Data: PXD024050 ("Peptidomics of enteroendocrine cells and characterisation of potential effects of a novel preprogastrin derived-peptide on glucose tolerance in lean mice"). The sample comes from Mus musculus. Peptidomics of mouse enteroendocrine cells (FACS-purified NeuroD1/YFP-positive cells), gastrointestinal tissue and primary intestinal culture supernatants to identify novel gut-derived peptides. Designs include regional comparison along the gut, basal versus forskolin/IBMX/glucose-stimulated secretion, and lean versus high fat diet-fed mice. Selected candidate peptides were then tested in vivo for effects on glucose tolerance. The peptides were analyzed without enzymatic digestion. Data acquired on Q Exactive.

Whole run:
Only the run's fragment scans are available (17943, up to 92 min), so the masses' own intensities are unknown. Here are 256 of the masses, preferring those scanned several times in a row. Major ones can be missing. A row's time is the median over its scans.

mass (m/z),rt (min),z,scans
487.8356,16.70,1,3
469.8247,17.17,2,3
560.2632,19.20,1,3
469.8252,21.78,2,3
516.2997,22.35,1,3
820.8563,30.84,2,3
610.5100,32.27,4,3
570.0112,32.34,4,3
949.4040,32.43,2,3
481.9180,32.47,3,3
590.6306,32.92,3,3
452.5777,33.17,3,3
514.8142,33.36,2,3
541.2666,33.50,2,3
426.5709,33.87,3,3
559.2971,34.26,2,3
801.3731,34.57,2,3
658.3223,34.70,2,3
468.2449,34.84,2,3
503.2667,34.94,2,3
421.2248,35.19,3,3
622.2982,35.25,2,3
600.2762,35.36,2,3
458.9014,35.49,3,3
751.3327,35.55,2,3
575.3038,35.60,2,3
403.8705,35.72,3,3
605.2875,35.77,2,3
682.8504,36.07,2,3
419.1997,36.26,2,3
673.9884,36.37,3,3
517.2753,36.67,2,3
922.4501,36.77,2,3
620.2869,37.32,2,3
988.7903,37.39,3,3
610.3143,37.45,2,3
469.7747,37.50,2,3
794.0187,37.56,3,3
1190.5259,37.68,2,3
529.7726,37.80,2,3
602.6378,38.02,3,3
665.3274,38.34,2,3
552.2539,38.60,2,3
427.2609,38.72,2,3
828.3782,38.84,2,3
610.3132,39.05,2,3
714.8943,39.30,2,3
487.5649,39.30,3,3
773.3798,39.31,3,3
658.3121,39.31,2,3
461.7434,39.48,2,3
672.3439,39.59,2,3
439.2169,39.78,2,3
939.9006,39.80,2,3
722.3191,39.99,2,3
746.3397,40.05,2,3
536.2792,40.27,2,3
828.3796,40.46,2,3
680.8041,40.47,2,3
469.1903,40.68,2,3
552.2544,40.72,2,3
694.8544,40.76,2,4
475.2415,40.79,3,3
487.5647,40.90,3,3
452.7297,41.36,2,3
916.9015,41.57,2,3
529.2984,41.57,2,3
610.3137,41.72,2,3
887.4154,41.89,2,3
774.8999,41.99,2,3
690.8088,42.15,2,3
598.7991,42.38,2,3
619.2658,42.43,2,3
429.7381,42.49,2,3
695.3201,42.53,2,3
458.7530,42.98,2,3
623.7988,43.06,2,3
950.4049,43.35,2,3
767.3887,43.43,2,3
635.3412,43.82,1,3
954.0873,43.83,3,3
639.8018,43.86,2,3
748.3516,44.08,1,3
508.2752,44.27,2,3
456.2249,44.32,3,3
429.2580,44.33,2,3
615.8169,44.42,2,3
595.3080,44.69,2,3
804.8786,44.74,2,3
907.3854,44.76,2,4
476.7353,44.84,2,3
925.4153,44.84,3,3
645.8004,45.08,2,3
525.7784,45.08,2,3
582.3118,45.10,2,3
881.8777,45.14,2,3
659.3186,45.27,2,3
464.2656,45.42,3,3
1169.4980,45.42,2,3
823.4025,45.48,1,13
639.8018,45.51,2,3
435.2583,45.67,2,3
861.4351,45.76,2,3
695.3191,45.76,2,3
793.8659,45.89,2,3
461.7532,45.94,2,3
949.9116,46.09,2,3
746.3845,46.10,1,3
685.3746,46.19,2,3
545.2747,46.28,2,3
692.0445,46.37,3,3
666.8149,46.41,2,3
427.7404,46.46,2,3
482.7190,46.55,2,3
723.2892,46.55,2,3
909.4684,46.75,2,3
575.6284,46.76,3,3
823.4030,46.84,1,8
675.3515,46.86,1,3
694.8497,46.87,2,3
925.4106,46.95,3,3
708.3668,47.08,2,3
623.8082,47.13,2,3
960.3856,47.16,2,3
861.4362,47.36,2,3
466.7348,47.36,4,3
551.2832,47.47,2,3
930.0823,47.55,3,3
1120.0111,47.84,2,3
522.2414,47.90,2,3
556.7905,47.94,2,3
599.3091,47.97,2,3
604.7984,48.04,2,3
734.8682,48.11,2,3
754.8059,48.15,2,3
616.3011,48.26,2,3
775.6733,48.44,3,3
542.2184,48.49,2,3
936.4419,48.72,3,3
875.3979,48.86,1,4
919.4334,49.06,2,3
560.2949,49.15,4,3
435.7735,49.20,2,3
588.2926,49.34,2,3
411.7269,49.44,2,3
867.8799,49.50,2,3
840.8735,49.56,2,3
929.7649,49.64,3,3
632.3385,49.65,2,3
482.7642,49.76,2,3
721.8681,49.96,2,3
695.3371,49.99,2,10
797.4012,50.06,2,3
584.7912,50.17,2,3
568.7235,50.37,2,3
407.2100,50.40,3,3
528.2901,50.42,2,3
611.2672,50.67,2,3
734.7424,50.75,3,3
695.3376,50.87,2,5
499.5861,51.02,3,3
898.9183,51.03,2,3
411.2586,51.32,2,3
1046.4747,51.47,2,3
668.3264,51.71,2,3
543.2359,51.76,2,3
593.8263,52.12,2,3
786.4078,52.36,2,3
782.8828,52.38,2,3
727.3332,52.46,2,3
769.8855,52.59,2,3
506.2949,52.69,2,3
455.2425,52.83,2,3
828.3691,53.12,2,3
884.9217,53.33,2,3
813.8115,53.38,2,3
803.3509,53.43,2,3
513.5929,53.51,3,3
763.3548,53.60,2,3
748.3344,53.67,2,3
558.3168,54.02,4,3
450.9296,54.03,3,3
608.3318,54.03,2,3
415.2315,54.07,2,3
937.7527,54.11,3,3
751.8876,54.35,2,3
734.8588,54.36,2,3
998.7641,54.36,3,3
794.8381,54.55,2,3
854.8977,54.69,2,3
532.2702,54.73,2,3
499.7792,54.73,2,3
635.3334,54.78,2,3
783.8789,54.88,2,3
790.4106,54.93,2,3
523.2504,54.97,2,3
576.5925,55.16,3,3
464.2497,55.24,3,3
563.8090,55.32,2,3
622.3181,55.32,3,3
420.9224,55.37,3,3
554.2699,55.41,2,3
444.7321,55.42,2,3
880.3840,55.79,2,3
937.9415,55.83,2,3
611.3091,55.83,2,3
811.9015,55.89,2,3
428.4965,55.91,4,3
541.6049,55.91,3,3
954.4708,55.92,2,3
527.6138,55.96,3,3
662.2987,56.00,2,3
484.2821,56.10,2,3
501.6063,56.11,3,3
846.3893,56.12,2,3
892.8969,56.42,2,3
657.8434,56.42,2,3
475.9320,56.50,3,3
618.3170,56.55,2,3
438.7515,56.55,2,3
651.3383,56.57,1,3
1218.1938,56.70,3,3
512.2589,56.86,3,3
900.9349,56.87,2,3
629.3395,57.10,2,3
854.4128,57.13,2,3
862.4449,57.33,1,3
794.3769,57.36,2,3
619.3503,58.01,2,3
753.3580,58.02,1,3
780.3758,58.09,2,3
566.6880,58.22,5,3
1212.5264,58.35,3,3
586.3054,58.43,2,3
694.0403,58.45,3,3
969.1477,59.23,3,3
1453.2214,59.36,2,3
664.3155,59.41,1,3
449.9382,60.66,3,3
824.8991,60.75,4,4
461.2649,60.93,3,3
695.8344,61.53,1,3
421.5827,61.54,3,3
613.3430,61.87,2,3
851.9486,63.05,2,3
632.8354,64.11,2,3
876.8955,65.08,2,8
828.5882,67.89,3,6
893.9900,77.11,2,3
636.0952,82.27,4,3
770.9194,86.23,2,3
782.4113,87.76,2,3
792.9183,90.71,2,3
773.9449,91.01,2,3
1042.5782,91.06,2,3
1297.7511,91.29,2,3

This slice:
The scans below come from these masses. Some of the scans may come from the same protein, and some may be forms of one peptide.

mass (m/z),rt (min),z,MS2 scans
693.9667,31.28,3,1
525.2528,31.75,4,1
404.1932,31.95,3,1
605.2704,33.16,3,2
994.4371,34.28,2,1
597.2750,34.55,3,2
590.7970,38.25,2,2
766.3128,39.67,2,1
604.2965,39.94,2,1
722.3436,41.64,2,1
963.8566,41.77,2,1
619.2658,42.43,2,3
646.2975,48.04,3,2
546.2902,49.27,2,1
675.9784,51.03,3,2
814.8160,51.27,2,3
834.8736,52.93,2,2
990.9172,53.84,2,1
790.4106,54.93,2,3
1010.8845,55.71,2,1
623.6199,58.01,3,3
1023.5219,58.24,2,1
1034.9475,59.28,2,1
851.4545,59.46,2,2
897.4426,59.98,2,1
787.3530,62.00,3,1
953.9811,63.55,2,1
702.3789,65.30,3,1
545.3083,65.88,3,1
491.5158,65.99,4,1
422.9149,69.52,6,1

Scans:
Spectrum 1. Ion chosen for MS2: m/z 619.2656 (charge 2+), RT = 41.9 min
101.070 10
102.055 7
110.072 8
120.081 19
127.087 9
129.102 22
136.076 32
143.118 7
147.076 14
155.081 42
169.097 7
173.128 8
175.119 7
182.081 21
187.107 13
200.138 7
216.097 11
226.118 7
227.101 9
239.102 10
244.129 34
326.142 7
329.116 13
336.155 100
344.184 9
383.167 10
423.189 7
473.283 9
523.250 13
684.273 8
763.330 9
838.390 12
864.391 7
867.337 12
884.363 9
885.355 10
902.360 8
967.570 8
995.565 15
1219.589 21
Top hit: GGGPGGGNFGGSPGY
Reliability: good
Alternative assignments: none close
Explained peaks:
F immonium: 120.08
internal GP-CO: 127.09
Y immonium: 136.08
internal GP: 155.08
y1: 182.08
y2: 239.10
b5: 326.14
y3: 336.16
b6: 383.17
y4: 423.19
b9-NH3: 684.27
b12-H2O: 884.36
b12-NH3: 885.36
b12: 902.36

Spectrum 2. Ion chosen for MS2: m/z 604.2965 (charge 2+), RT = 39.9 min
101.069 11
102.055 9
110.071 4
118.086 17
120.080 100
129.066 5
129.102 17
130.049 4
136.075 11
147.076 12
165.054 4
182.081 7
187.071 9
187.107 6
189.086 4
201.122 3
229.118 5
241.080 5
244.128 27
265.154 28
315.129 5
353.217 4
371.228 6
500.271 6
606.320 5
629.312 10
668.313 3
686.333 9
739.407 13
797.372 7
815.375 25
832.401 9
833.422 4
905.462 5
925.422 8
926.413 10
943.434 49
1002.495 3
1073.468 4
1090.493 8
Top hit: KLEEEGEQFV
Reliability: firm
Alternative assignments: none close
Explained peaks:
E immonium: 102.06
y1: 118.09
F immonium: 120.08
internal EG: 187.07
y2: 265.15
internal GEQ: 315.13
b3-H2O: 353.22
b3: 371.23
b4: 500.27
b5: 629.31
b6: 686.33
b7-H2O: 797.37
b7: 815.38
b8-H2O: 925.42
b8-NH3: 926.41
b8: 943.43
b9-NH3: 1073.47
b9: 1090.49

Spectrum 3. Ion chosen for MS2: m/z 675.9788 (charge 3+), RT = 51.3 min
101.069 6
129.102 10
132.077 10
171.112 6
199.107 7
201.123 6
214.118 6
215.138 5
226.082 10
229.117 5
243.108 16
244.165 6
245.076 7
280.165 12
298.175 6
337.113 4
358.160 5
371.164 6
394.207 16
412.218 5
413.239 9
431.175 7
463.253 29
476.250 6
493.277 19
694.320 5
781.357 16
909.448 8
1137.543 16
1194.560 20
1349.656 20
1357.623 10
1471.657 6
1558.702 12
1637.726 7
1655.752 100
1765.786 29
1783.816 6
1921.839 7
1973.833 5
Top hit: NQQPSNYGPMKSGNFGGSR
Reliability: firm
Alternative assignments: none close
Explained peaks:
Q immonium: 101.07
b2-NH3: 226.08
b2: 243.11
b3: 371.16
y7: 694.32
y8: 781.36
y9: 909.45
y11: 1137.54
y12: 1194.56
y13: 1357.62
y14: 1471.66
y15: 1558.70
y16-H2O: 1637.73
y16: 1655.75
y17-H2O: 1765.79
y17: 1783.82

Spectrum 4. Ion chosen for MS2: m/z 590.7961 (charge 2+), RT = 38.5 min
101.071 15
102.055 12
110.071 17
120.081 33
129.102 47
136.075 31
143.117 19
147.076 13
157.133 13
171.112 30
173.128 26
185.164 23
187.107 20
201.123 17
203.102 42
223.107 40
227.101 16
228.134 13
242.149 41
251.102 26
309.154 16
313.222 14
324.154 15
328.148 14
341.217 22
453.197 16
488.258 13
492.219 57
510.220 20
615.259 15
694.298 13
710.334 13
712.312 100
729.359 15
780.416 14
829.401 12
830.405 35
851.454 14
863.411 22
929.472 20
Top hit: VAAVQPPEEGPS
Reliability: firm
Alternative assignments: none close
Explained peaks:
Q immonium: 101.07
E immonium: 102.06
a2: 143.12
b2: 171.11
y2: 203.10
b3: 242.15
a4: 313.22
internal PPE: 324.15
b4: 341.22
internal PPEE: 453.20
internal PPEEG: 510.22
y6: 615.26
y7-H2O: 694.30
y7: 712.31

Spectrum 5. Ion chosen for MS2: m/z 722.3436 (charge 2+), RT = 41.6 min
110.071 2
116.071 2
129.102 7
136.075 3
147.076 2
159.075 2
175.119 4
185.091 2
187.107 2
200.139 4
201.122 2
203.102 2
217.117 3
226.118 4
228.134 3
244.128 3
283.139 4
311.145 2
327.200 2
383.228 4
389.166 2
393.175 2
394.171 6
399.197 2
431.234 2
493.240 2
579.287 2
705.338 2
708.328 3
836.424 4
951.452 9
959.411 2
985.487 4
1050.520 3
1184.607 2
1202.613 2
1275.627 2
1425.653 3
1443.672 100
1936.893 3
Top hit: [-17.0265]-QGPQVDKEQFER
Reliability: firm
Alternative assignments: none close
Explained peaks:
y1: 175.12
b4: 394.17
b5: 493.24
y4: 579.29
y5: 708.33
y6: 836.42
y7: 951.45
y8: 1050.52
y10: 1275.63

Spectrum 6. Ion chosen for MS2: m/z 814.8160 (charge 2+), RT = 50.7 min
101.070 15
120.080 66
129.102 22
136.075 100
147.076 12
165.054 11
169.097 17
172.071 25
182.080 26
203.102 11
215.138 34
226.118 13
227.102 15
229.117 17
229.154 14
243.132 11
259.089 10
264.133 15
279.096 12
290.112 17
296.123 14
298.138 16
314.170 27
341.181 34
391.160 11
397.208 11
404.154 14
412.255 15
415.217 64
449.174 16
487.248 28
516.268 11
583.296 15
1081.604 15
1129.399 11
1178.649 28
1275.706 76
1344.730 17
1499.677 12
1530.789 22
Top hit: GGGNYGSGSYNDFGNY
Reliability: good
Alternative assignments: none close
Explained peaks:
F immonium: 120.08
Y immonium: 136.08
b3: 172.07
y1: 182.08
y2-NH3: 279.10
y2: 296.12
b5: 449.17
b12: 1129.40

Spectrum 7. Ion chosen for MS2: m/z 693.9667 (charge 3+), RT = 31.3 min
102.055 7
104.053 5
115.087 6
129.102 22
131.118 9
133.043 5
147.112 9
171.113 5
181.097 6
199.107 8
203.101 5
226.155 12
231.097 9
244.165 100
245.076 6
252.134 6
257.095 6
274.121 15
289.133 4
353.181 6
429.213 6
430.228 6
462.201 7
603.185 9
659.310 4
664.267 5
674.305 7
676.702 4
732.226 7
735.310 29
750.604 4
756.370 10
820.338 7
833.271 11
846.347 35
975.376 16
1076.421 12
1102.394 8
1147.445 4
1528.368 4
Top hit: LC[+57.0215]KDSMPTATEGDDEADPK
Reliability: firm
Alternative assignments: none close
Explained peaks:
E immonium: 102.06
M immonium: 104.05
y1-H2O: 129.10
C(cam) immonium: 133.04
y1: 147.11
internal PT-CO: 171.11
internal PT-H2O: 181.10
internal PT: 199.11
internal TE-CO: 203.10
y2-H2O: 226.16
internal TE: 231.10
y2: 244.17
internal DE: 245.08
b2: 274.12
internal C[+57.0215]K: 289.13
y4: 430.23
internal KDSM: 462.20
y6: 674.31
b6: 735.31
y8: 846.35
y9: 975.38
y10: 1076.42

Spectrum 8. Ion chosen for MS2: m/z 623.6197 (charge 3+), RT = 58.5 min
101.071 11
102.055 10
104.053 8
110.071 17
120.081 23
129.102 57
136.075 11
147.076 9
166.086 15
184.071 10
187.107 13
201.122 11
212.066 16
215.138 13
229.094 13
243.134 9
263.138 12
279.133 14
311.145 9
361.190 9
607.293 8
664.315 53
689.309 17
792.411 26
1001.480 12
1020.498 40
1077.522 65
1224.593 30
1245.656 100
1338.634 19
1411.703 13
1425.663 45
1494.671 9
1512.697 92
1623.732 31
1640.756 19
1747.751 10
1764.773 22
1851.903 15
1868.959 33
Top hit: NNQSSNFGPMKGGNFGGR
Reliability: firm
Alternative assignments: none close
Explained peaks:
Q immonium: 101.07
M immonium: 104.05
F immonium: 120.08
b2-NH3: 212.07
b2: 229.09
y6: 607.29
y7: 664.32
y8: 792.41
y10: 1020.50
y11: 1077.52
y12: 1224.59
y13: 1338.63
y14: 1425.66
y15: 1512.70
y16-NH3: 1623.73
y16: 1640.76

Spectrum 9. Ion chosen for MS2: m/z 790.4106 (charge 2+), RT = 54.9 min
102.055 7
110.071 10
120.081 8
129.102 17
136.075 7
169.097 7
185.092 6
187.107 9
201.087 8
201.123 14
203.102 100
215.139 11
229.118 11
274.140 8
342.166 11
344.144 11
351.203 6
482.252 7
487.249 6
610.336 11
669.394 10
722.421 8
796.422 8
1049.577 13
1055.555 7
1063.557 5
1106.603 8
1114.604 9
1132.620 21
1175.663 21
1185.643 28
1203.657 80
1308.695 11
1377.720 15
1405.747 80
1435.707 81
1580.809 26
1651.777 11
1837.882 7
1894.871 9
Top hit: SSPPGVMKPLGPSAAPS
Reliability: good
Alternative assignments: none close
Explained peaks:
y2-H2O: 185.09
y2: 203.10
y3: 274.14
internal PPGV: 351.20
internal PPGVMK: 610.34
y9: 796.42
y11: 1055.56
y14: 1308.70
b15: 1377.72
y15: 1405.75

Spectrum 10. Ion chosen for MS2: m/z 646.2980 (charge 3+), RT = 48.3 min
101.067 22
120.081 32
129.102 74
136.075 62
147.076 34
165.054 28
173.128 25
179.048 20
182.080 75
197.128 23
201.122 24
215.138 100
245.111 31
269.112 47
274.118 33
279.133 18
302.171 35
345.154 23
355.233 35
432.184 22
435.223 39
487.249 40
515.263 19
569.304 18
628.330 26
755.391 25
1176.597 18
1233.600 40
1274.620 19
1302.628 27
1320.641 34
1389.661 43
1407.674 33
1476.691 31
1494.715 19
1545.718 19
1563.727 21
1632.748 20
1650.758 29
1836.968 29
Top hit: FAKPRNQGGYGGSSSSSSY
Reliability: good
Alternative assignments: none close
Explained peaks:
F immonium: 120.08
Y immonium: 136.08
y1: 182.08
y2: 269.11
b11: 1176.60
b12: 1233.60
b13-H2O: 1302.63
b13: 1320.64
b14-H2O: 1389.66
b14: 1407.67
b15-H2O: 1476.69
b15: 1494.72
b16-H2O: 1563.73
b17-H2O: 1650.76

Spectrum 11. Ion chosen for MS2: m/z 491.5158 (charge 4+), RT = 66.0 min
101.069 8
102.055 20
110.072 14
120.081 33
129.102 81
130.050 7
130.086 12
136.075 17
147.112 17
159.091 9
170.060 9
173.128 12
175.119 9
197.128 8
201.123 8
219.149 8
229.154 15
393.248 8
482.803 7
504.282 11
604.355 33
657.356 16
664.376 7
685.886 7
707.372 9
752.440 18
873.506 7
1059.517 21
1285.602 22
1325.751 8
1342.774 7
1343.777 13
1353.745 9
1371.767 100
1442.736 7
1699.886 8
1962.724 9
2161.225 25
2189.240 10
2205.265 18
Top hit: KEIEKKLEEEGEQFVK
Reliability: good
Alternative assignments: none close
Explained peaks:
E immonium: 102.06
F immonium: 120.08
y1-H2O: 129.10
y1-NH3: 130.09
y1: 147.11
y3++: 197.13
y2-NH3: 229.15
y3: 393.25
y4-NH3: 504.28
b11++: 657.36
y6: 707.37
b12: 1442.74

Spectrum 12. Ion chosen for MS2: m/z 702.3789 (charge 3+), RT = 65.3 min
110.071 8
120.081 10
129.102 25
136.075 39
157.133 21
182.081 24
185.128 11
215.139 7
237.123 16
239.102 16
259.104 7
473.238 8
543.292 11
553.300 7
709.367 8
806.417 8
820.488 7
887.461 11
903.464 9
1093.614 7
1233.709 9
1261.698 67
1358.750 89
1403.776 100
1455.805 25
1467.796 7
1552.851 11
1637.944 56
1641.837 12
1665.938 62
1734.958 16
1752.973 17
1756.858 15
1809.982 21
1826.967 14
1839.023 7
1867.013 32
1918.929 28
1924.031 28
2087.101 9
Top hit: RKEEPPSLRPAPPPISGGGY
Reliability: firm
Alternative assignments: none close
Explained peaks:
Y immonium: 136.08
y1: 182.08
y2: 239.10
internal SGGG: 259.10
b4: 543.29
b7-H2O: 806.42
b9: 1093.61
a11: 1233.71
b11: 1261.70
b12: 1358.75
b13: 1455.81
b14: 1552.85
a15: 1637.94
b15: 1665.94
b16-H2O: 1734.96
b16: 1752.97
b17: 1809.98
a18: 1839.02
b18: 1867.01
b19: 1924.03

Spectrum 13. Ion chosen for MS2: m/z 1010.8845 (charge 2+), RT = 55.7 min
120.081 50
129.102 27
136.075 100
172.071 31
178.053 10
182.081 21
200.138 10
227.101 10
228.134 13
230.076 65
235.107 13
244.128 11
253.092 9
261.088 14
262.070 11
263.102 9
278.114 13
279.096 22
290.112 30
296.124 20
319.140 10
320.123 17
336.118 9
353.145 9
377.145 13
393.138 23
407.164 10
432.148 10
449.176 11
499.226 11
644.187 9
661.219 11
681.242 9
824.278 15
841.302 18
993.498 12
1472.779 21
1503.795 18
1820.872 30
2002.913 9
Compared with scan 6, this peptide measures about 392.14 Da heavier. Recurring here: that scan's y1 and y2. Moved by the same mass: that scan's b5 to 841.30 (b8 here).
Top hit: DNYGGGNYGSGSYNDFGNY
Reliability: good
Alternative assignments: none close
Explained peaks:
F immonium: 120.08
Y immonium: 136.08
internal GN: 172.07
y1: 182.08
b2: 230.08
internal DF-CO: 235.11
internal DF: 263.10
y2-H2O: 278.11
y2-NH3: 279.10
y2: 296.12
internal FGN: 319.14
internal DFG: 320.12
y3-NH3: 336.12
y3: 353.15
internal NDF: 377.15
b3: 393.14
b4-H2O: 432.15
b7-NH3: 661.22
b8-NH3: 824.28
b8: 841.30

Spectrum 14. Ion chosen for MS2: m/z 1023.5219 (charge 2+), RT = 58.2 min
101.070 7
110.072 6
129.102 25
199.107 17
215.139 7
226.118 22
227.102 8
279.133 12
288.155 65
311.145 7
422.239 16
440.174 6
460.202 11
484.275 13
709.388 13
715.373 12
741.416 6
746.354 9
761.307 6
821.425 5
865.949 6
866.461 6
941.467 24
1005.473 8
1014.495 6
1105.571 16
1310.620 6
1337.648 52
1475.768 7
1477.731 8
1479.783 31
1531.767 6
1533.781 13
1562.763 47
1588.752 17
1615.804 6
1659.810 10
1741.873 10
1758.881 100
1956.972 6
Top hit: SEQKGGKPEPPAMPQPVPTA
Reliability: good
Alternative assignments: none close
Explained peaks:
Q immonium: 101.07
internal PT: 199.11
internal PQ: 226.12
internal PE: 227.10
y3: 288.16
internal PQPV: 422.24
y5: 484.28
y7: 709.39
b7: 715.37
b9: 941.47
y11: 1105.57
b13: 1337.65
b15: 1562.76
b16: 1659.81
b17-NH3: 1741.87
b17: 1758.88
b19: 1956.97

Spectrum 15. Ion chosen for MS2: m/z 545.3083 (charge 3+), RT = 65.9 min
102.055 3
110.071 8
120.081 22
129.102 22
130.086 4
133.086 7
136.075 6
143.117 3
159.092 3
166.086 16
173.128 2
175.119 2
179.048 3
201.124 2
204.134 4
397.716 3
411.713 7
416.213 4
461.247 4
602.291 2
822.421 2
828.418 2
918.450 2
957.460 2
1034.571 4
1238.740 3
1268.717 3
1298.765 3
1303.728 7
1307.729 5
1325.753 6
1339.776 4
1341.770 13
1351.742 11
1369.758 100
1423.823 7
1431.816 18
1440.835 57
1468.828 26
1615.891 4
Top hit: TTKKRPQRATSNVF
Reliability: good
Alternative assignments: none close
Explained peaks:
F immonium: 120.08
y1: 166.09
y7++: 397.72
y11: 1303.73
a12: 1341.77
b12-H2O: 1351.74
b12: 1369.76
y12: 1431.82
a13: 1440.84
b13: 1468.83
Probably co-isolated: VRSQVDHVIWPDGK (3+), giving y2 204.13, y4 416.21, y5 602.29, b7 822.42, b9 1034.57

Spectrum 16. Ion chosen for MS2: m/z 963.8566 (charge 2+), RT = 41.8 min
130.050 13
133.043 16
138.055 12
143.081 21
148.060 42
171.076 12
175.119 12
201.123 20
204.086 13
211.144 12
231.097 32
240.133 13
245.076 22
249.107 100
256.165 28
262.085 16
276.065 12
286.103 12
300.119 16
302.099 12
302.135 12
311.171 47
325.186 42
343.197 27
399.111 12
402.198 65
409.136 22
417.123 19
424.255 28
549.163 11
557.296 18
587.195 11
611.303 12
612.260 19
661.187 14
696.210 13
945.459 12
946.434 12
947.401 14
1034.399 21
Top hit: AALSVDGEDEDEGDDC[+57.0215]TE
Reliability: good
Alternative assignments: none close
Explained peaks:
y1-H2O: 130.05
C(cam) immonium: 133.04
b2: 143.08
y1: 148.06
internal LS: 201.12
y2-H2O: 231.10
internal ED: 245.08
y2: 249.11
b3: 256.17
internal C[+57.0215]T: 262.09
internal DC[+57.0215]: 276.07
internal DGE: 302.10
internal SVD: 302.14
b4-H2O: 325.19
b4: 343.20
y3: 409.14
internal DGED: 417.12
b5-H2O: 424.26
b6: 557.30
y6: 696.21

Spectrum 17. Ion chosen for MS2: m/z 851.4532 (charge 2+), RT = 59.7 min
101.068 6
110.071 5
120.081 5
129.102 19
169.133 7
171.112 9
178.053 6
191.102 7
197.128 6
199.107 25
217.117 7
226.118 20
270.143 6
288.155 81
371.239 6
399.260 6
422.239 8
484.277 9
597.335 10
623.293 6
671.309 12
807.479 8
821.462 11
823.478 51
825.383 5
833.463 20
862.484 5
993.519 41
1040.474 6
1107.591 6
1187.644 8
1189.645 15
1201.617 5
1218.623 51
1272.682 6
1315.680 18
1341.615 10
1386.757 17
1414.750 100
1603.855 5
Compared with scan 14, the neutral mass is about 344.14 Da lighter. Recurring here: scan 14's y3 and y5. Moved by the same mass: that scan's b7 to 371.24 (b4 here), b9 to 597.34 (b6 here), b13 to 993.52 (b10 here), b15 to 1218.62 (b12 here), b16 to 1315.68 (b13 here).
Top hit: KGGKPEPPAMPQPVPTA
Reliability: firm
Alternative assignments: none close
Explained peaks:
internal PV-CO: 169.13
internal PT-CO: 171.11
y2: 191.10
internal PV: 197.13
internal PT: 199.11
b3-NH3: 226.12
y3-H2O: 270.14
y3: 288.16
b4: 371.24
internal PQPV: 422.24
y5: 484.28
b6: 597.34
b9: 862.48
b10: 993.52
b12: 1218.62
b13: 1315.68
a14: 1386.76
b14: 1414.75

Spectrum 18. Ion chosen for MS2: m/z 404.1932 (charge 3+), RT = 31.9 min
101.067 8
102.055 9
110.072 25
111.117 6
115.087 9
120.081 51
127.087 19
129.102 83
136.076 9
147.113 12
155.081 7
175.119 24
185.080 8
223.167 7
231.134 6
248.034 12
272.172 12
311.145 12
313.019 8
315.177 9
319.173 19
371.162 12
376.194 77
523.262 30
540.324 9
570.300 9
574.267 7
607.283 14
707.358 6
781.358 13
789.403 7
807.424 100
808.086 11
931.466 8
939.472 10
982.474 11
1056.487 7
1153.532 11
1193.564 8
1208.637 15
Top hit: GPM[+15.9949]KSGNFGGSR
Reliability: firm
Alternative assignments: none close
Explained peaks:
F immonium: 120.08
a2: 127.09
b2: 155.08
y1: 175.12
y3: 319.17
y4: 376.19
y5: 523.26
b6: 574.27
y8: 781.36
y10: 1056.49
y11: 1153.53

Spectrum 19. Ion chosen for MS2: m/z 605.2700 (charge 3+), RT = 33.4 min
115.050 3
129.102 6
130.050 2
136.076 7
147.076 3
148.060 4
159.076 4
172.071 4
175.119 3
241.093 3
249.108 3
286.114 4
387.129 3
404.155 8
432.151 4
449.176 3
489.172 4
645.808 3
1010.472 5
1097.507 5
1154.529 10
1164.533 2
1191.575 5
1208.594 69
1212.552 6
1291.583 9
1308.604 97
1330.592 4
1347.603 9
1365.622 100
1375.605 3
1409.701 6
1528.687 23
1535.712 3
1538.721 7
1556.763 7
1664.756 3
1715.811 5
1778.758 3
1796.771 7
Top hit: GGGNYGPGGSGGSGGYGGRSR
Reliability: good
Alternative assignments: none close
Explained peaks:
b2: 115.05
Y immonium: 136.08
b3: 172.07
y1: 175.12
b4: 286.11
b5-NH3: 432.15
b5: 449.18
b6-NH3: 489.17
y11: 1010.47
y12: 1097.51
y13: 1154.53
y15-NH3: 1291.58
y15: 1308.60
y16-H2O: 1347.60
y16: 1365.62
y17: 1528.69

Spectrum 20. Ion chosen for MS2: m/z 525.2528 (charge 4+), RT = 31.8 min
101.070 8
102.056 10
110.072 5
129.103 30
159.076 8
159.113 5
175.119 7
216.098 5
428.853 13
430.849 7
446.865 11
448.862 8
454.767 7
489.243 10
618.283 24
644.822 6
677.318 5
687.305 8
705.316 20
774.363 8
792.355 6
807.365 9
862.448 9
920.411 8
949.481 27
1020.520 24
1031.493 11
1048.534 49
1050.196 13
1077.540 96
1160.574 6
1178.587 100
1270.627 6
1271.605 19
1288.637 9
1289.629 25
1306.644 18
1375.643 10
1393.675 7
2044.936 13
Top hit: SRTGSESSQTGASATSGRNTR
Reliability: firm
Alternative assignments: none close
Explained peaks:
Q immonium: 101.07
E immonium: 102.06
internal TG: 159.08
y1: 175.12
internal SQ: 216.10
b5: 489.24
b6: 618.28
y13-H2O++: 644.82
a7: 677.32
b7-H2O: 687.31
b7: 705.32
b8: 792.36
y8: 862.45
b9: 920.41
y9: 949.48
y10: 1020.52
y11: 1077.54
y12-H2O: 1160.57
y12: 1178.59
y13-H2O: 1288.64
y13-NH3: 1289.63
y13: 1306.64
y14: 1393.68

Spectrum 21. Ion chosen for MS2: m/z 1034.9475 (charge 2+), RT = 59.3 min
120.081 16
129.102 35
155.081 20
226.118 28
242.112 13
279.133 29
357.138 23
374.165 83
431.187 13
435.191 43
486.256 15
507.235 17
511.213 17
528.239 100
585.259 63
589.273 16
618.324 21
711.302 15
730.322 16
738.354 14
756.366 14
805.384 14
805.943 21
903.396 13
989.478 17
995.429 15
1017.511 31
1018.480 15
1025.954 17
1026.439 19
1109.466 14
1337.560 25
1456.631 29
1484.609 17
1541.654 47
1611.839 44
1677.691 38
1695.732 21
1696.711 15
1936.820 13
Top hit: GGNFGFGDSRGGGGNFGPGPGSN
Reliability: good
Alternative assignments: none close
Explained peaks:
F immonium: 120.08
internal GP: 155.08
internal PGS: 242.11
y4-NH3: 357.14
y4: 374.17
y5: 431.19
y6-NH3: 511.21
y6: 528.24
y7: 585.26
y10: 903.40
b10: 995.43
prec-H2O++: 1025.95
prec-NH3++: 1026.44
b12: 1109.47
b15: 1337.56
a16: 1456.63
b16: 1484.61
b17: 1541.65
b19-H2O: 1677.69
b19: 1695.73
b22: 1936.82

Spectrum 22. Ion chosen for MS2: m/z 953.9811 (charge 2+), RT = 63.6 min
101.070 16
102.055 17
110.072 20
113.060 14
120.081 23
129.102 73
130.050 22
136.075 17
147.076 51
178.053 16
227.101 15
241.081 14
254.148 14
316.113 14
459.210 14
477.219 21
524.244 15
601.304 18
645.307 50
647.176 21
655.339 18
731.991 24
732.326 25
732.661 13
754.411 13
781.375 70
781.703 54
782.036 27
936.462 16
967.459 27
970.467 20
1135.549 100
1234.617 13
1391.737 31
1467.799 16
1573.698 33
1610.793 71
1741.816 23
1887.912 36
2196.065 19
Top hit: LSAAATSAVPAPNHQPEVF
Reliability: tentative
Alternative assignments: none close
Explained peaks:
Q immonium: 101.07
E immonium: 102.06
H immonium: 110.07
F immonium: 120.08
b3-H2O: 254.15
internal PNHQ: 477.22
y5-H2O: 601.30
internal PAPNHQ: 645.31
b8-H2O: 655.34
b9-H2O: 754.41
y8: 967.46
y10: 1135.55
y11: 1234.62

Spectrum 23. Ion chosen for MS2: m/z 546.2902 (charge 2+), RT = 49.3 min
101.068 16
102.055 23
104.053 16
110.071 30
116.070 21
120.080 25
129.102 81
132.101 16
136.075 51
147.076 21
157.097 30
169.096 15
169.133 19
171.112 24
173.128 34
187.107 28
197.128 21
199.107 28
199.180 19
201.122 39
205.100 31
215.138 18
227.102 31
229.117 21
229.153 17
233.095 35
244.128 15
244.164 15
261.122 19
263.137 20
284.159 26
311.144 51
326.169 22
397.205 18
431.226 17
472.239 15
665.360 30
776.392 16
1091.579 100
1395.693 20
Top hit: TPVEPEVAIH
Reliability: speculative
Alternative assignments: none close
Explained peaks:
E immonium: 102.06
H immonium: 110.07
a2: 171.11
b2: 199.11
y6: 665.36
y7-H2O: 776.39
prec: 1091.58

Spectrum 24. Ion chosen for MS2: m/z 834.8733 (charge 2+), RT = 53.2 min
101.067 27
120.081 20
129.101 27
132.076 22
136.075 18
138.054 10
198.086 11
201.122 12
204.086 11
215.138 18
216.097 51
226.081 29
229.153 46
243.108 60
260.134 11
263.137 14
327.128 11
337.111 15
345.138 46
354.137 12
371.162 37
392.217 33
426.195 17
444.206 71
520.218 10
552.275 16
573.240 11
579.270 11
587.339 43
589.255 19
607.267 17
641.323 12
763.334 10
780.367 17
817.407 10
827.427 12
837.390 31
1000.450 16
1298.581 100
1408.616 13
Against scan 3, this peptide measures about 357.18 Da lighter. Shared peaks include scan 3's b2 and b3. Shifted by that mass: that scan's y9 to 552.28 (y5 here), y11 to 780.37 (y7 here), y12 to 837.39 (y8 here), y13 to 1000.45 (y9 here), y16 to 1298.58 (y12 here).
Top hit: NQQPSNYGPMKSGNF
Reliability: good
Alternative assignments: none close
Explained peaks:
F immonium: 120.08
Y immonium: 136.08
b2-NH3: 226.08
b2: 243.11
b3-NH3: 354.14
b3: 371.16
y5: 552.28
y7-NH3: 763.33
y7: 780.37
y8: 837.39
y9: 1000.45
y12: 1298.58
y13-H2O: 1408.62

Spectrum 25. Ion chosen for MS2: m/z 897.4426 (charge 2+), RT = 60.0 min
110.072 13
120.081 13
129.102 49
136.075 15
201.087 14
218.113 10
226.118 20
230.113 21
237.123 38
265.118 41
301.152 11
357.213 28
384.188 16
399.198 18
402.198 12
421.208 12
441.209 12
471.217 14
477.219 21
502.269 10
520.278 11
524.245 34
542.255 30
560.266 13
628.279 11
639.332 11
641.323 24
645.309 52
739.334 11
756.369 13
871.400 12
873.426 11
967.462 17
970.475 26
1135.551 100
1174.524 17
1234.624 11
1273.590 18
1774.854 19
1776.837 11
Top hit: SAAATSAVPAPNHQPEVF
Reliability: good
Alternative assignments: none close
Explained peaks:
H immonium: 110.07
F immonium: 120.08
b3: 230.11
b4: 301.15
b5-H2O: 384.19
b5: 402.20
b6-H2O: 471.22
internal PNHQ: 477.22
b7-H2O: 542.26
b7: 560.27
b8-H2O: 641.32
internal PAPNHQ: 645.31
y6-NH3: 739.33
y6: 756.37
y8: 967.46
y10: 1135.55
y11: 1234.62

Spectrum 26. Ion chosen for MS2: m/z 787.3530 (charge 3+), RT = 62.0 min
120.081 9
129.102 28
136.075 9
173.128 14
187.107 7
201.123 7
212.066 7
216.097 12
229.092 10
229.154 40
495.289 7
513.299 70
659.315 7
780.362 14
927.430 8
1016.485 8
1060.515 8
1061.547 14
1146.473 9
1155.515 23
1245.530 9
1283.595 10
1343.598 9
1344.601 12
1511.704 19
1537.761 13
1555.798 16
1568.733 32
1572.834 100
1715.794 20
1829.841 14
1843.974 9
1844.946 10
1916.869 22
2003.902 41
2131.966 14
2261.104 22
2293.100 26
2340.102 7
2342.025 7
Against scan 8, this peptide measures about 491.20 Da heavier. Recurring here: that scan's b2. Shifted by that mass: scan 8's y7 to 1155.52 (y12 here), y10 to 1511.70 (y15 here), y11 to 1568.73 (y16 here), y12 to 1715.79 (y17 here), y13 to 1829.84 (y18 here).
Top hit: NNQSSNFGPMKGGNFGGRSSGPY
Reliability: firm
Alternative assignments: none close
Explained peaks:
F immonium: 120.08
Y immonium: 136.08
b2-NH3: 212.07
b2: 229.09
y8: 780.36
y9: 927.43
y12: 1155.52
b12-NH3: 1245.53
y15: 1511.70
y16: 1568.73
y17: 1715.79
y18: 1829.84
y19: 1916.87
y20: 2003.90
y21: 2131.97

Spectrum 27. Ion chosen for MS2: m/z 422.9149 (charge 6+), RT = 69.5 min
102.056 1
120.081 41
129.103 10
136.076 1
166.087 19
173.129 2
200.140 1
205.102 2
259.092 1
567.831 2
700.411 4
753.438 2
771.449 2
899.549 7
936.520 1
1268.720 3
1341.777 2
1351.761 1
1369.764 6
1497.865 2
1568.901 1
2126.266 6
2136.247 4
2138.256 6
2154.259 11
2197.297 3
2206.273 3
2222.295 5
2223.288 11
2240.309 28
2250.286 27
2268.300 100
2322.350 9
Top hit: [+42.0106]-SSKRAKAKTTKKRPQRATSNVF
Reliability: good
Alternative assignments: none close
Explained peaks:
a1: 102.06
F immonium: 120.08
y1: 166.09
internal AK: 200.14
b6: 700.41
b7-H2O: 753.44
b7: 771.45
b8: 899.55
a19: 2126.27
b19-H2O: 2136.25
b19: 2154.26
a20: 2240.31
b20-H2O: 2250.29
b20: 2268.30

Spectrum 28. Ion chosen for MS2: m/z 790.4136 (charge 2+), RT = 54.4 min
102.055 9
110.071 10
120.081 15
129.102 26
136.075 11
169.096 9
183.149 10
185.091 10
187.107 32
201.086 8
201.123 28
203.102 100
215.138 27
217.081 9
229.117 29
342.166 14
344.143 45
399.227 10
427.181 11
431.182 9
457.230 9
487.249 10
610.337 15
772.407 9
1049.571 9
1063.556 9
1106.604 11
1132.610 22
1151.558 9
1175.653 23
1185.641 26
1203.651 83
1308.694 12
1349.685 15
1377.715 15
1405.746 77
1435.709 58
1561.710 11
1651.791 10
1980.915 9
Same precursor as scan 9. Shared peaks include that scan's b15, y2, y14 and y15.
Top hit: SSPPGVMKPLGPSAAPS
Reliability: tentative
Alternative assignments: none close
Explained peaks:
y2-H2O: 185.09
y2: 203.10
internal PPGVMK: 610.34
y14: 1308.69
b15: 1377.72
y15: 1405.75

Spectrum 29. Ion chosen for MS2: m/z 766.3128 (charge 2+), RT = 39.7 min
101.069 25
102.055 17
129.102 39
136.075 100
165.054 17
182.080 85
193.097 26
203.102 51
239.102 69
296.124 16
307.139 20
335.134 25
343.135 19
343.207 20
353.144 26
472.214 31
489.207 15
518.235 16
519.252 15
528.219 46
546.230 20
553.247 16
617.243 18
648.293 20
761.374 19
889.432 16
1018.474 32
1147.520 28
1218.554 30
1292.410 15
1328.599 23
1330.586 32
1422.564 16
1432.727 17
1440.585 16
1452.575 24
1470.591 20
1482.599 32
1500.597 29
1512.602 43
Top hit: GGGGPGYGNQGGGYGGGY
Reliability: good
Alternative assignments: none close
Explained peaks:
Q immonium: 101.07
Y immonium: 136.08
y1: 182.08
y2: 239.10
y3: 296.12
y4-H2O: 335.13
y4: 353.14
internal PGYGN: 489.21
a7: 518.24
b7-H2O: 528.22
b7: 546.23

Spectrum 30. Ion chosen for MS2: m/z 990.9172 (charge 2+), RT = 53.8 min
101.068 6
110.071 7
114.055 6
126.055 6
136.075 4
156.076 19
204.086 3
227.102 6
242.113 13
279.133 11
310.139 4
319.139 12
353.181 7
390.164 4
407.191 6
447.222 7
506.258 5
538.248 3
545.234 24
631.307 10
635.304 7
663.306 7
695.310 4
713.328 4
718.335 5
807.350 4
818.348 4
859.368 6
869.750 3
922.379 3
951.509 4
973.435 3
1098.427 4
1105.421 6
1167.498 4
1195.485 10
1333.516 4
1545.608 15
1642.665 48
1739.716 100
Top hit: [+42.0106]-AQPPPDVEGDDC[+57.0215]LPEYH
Reliability: firm
Alternative assignments: none close
Explained peaks:
H immonium: 110.07
b1: 114.06
Y immonium: 136.08
y1: 156.08
internal PE: 227.10
b2: 242.11
internal PPD: 310.14
y2: 319.14
internal PEY: 390.16
internal PPPD: 407.19
internal PPPDV: 506.26
internal PPDVE: 538.25
y4: 545.23
internal PPPDVE: 635.30
y6: 818.35
y9: 1105.42
y13: 1545.61
y14: 1642.67
y15: 1739.72

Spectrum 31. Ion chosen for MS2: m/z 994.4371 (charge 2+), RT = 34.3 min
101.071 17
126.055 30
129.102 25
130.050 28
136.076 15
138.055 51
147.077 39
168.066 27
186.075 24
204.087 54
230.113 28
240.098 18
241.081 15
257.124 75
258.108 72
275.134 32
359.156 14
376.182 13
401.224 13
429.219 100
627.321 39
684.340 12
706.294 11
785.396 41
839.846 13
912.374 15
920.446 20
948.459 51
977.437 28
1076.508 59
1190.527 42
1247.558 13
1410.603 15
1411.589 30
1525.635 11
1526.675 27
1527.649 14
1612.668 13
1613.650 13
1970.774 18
Top hit: RTGNPTGTYQNGYDSTQQ
Reliability: firm
Alternative assignments: none close
Explained peaks:
Q immonium: 101.07
y1-NH3: 130.05
Y immonium: 136.08
y1: 147.08
internal TQ: 230.11
y2-H2O: 257.12
y2-NH3: 258.11
y2: 275.13
y3-NH3: 359.16
y3: 376.18
a4: 401.22
b4: 429.22
b6: 627.32
b7: 684.34
b8: 785.40
y8: 912.37
b9: 948.46
b10: 1076.51
b12: 1247.56

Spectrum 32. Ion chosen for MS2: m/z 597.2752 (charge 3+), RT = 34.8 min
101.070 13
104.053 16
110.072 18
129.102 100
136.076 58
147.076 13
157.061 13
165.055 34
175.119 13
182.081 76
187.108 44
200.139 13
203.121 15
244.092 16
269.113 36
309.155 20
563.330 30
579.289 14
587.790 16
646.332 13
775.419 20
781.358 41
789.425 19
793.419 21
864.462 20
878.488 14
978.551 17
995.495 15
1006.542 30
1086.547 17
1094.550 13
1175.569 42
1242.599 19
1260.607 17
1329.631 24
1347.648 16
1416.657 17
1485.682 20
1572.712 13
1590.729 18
Relative to scan 10, this peptide measures about 147.07 Da lighter. Shared peaks include scan 10's y1 and y2. Shifted by that mass: scan 10's b12 to 1086.55 (b11 here), b14 to 1260.61 (b13 here), b15 to 1347.65 (b14 here).
Top hit: AKPRNQGGYGGSSSSSSY
Reliability: good
Alternative assignments: none close
Explained peaks:
Q immonium: 101.07
Y immonium: 136.08
y1: 182.08
b2: 200.14
y2: 269.11
b11: 1086.55
b13-H2O: 1242.60
b13: 1260.61
b14-H2O: 1329.63
b14: 1347.65
b15-H2O: 1416.66
b17-H2O: 1590.73

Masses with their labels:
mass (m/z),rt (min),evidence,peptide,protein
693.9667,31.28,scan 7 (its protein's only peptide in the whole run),LC[+57.0215]KDSMPTATEGDDEADPK,Eefsec (rests on one peptide)
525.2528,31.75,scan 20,SRTGSESSQTGASATSGRNTR,Eif4b
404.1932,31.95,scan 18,GPM[+15.9949]KSGNFGGSR,Hnrnpa2b1
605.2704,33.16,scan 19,GGGNYGPGGSGGSGGYGGRSR,Hnrnpa2b1
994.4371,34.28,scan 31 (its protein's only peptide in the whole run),RTGNPTGTYQNGYDSTQQ,Ddx5 (rests on one peptide)
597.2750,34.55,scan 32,AKPRNQGGYGGSSSSSSY,Hnrnpa1
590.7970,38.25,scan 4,VAAVQPPEEGPS,Eif4b
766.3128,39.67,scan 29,GGGGPGYGNQGGGYGGGY,Hnrnpa2b1
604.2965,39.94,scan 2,KLEEEGEQFV,Scp2
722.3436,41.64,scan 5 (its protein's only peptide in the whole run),[-17.0265]-QGPQVDKEQFER,Aldh1b1 (rests on one peptide)
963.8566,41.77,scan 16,AALSVDGEDEDEGDDC[+57.0215]TE,Eif4b
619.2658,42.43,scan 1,GGGPGGGNFGGSPGY,Hnrnpa2b1
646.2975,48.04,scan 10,FAKPRNQGGYGGSSSSSSY,Hnrnpa1
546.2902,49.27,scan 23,TPVEPEVAIH (only a guess),"Rps20, if the peptide is right"
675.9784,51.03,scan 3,NQQPSNYGPMKSGNFGGSR,Hnrnpa2b1
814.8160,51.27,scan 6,GGGNYGSGSYNDFGNY,Hnrnpa2b1
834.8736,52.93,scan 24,NQQPSNYGPMKSGNF,Hnrnpa2b1
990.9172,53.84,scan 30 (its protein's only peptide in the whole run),[+42.0106]-AQPPPDVEGDDC[+57.0215]LPEYH,Decr2 (rests on one peptide)
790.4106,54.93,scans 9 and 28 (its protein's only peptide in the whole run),SSPPGVMKPLGPSAAPS,Sec24d (rests on one peptide)
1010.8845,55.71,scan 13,DNYGGGNYGSGSYNDFGNY,Hnrnpa2b1
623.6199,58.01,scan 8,NNQSSNFGPMKGGNFGGR,Hnrnpa1
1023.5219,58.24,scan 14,SEQKGGKPEPPAMPQPVPTA,Rps3
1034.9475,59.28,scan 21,GGNFGFGDSRGGGGNFGPGPGSN,Hnrnpa2b1
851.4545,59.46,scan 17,KGGKPEPPAMPQPVPTA,Rps3
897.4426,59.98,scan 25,SAAATSAVPAPNHQPEVF,Aldh2
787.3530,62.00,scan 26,NNQSSNFGPMKGGNFGGRSSGPY,Hnrnpa1
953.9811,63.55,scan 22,LSAAATSAVPAPNHQPEVF (uncertain),"Aldh2, if the peptide is right"
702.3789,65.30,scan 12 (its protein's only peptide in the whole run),RKEEPPSLRPAPPPISGGGY,Fgb (rests on one peptide)
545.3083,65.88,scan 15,TTKKRPQRATSNVF,Myl9 (or a close relative)
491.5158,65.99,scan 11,KEIEKKLEEEGEQFVK,Scp2
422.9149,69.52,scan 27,[+42.0106]-SSKRAKAKTTKKRPQRATSNVF,Myl9

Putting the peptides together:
- Scans 1, 3, 6, 13, 18, 19, 21, 24 and 29: 9 peptides of Heterogeneous nuclear ribonucleoproteins A2/B1 (Hnrnpa2b1, O88569). These scans cover residues 204-226, 248-262, 270-325 and 332-352 of its 353 residues.
- Scans 2 and 11: 2 peptides of Sterol carrier protein 2 (Scp2, P32020). These scans cover residues 438-453 of its 547 residues.
- Scans 4, 16 and 20: 3 peptides of Eukaryotic translation initiation factor 4B (Eif4b, Q8BGD9). These scans cover residues 418-438, 512-523 and 594-611 of its 611 residues.
- Scans 8, 10, 26 and 32: 4 peptides of Heterogeneous nuclear ribonucleoprotein A1 (Hnrnpa1, P49312). These scans cover residues 267-289 and 296-314 of its 320 residues.
- Scans 14 and 17: 2 peptides of Small ribosomal subunit protein uS3 (Rps3, P62908). These scans cover residues 224-243 of its 243 residues.
- Scans 15 and 27: 2 peptides of Myosin regulatory light polypeptide 9 (Myl9, Q9CQ19). These scans cover residues 2-23 of its 172 residues. 1 of the peptides could also come from a close relative.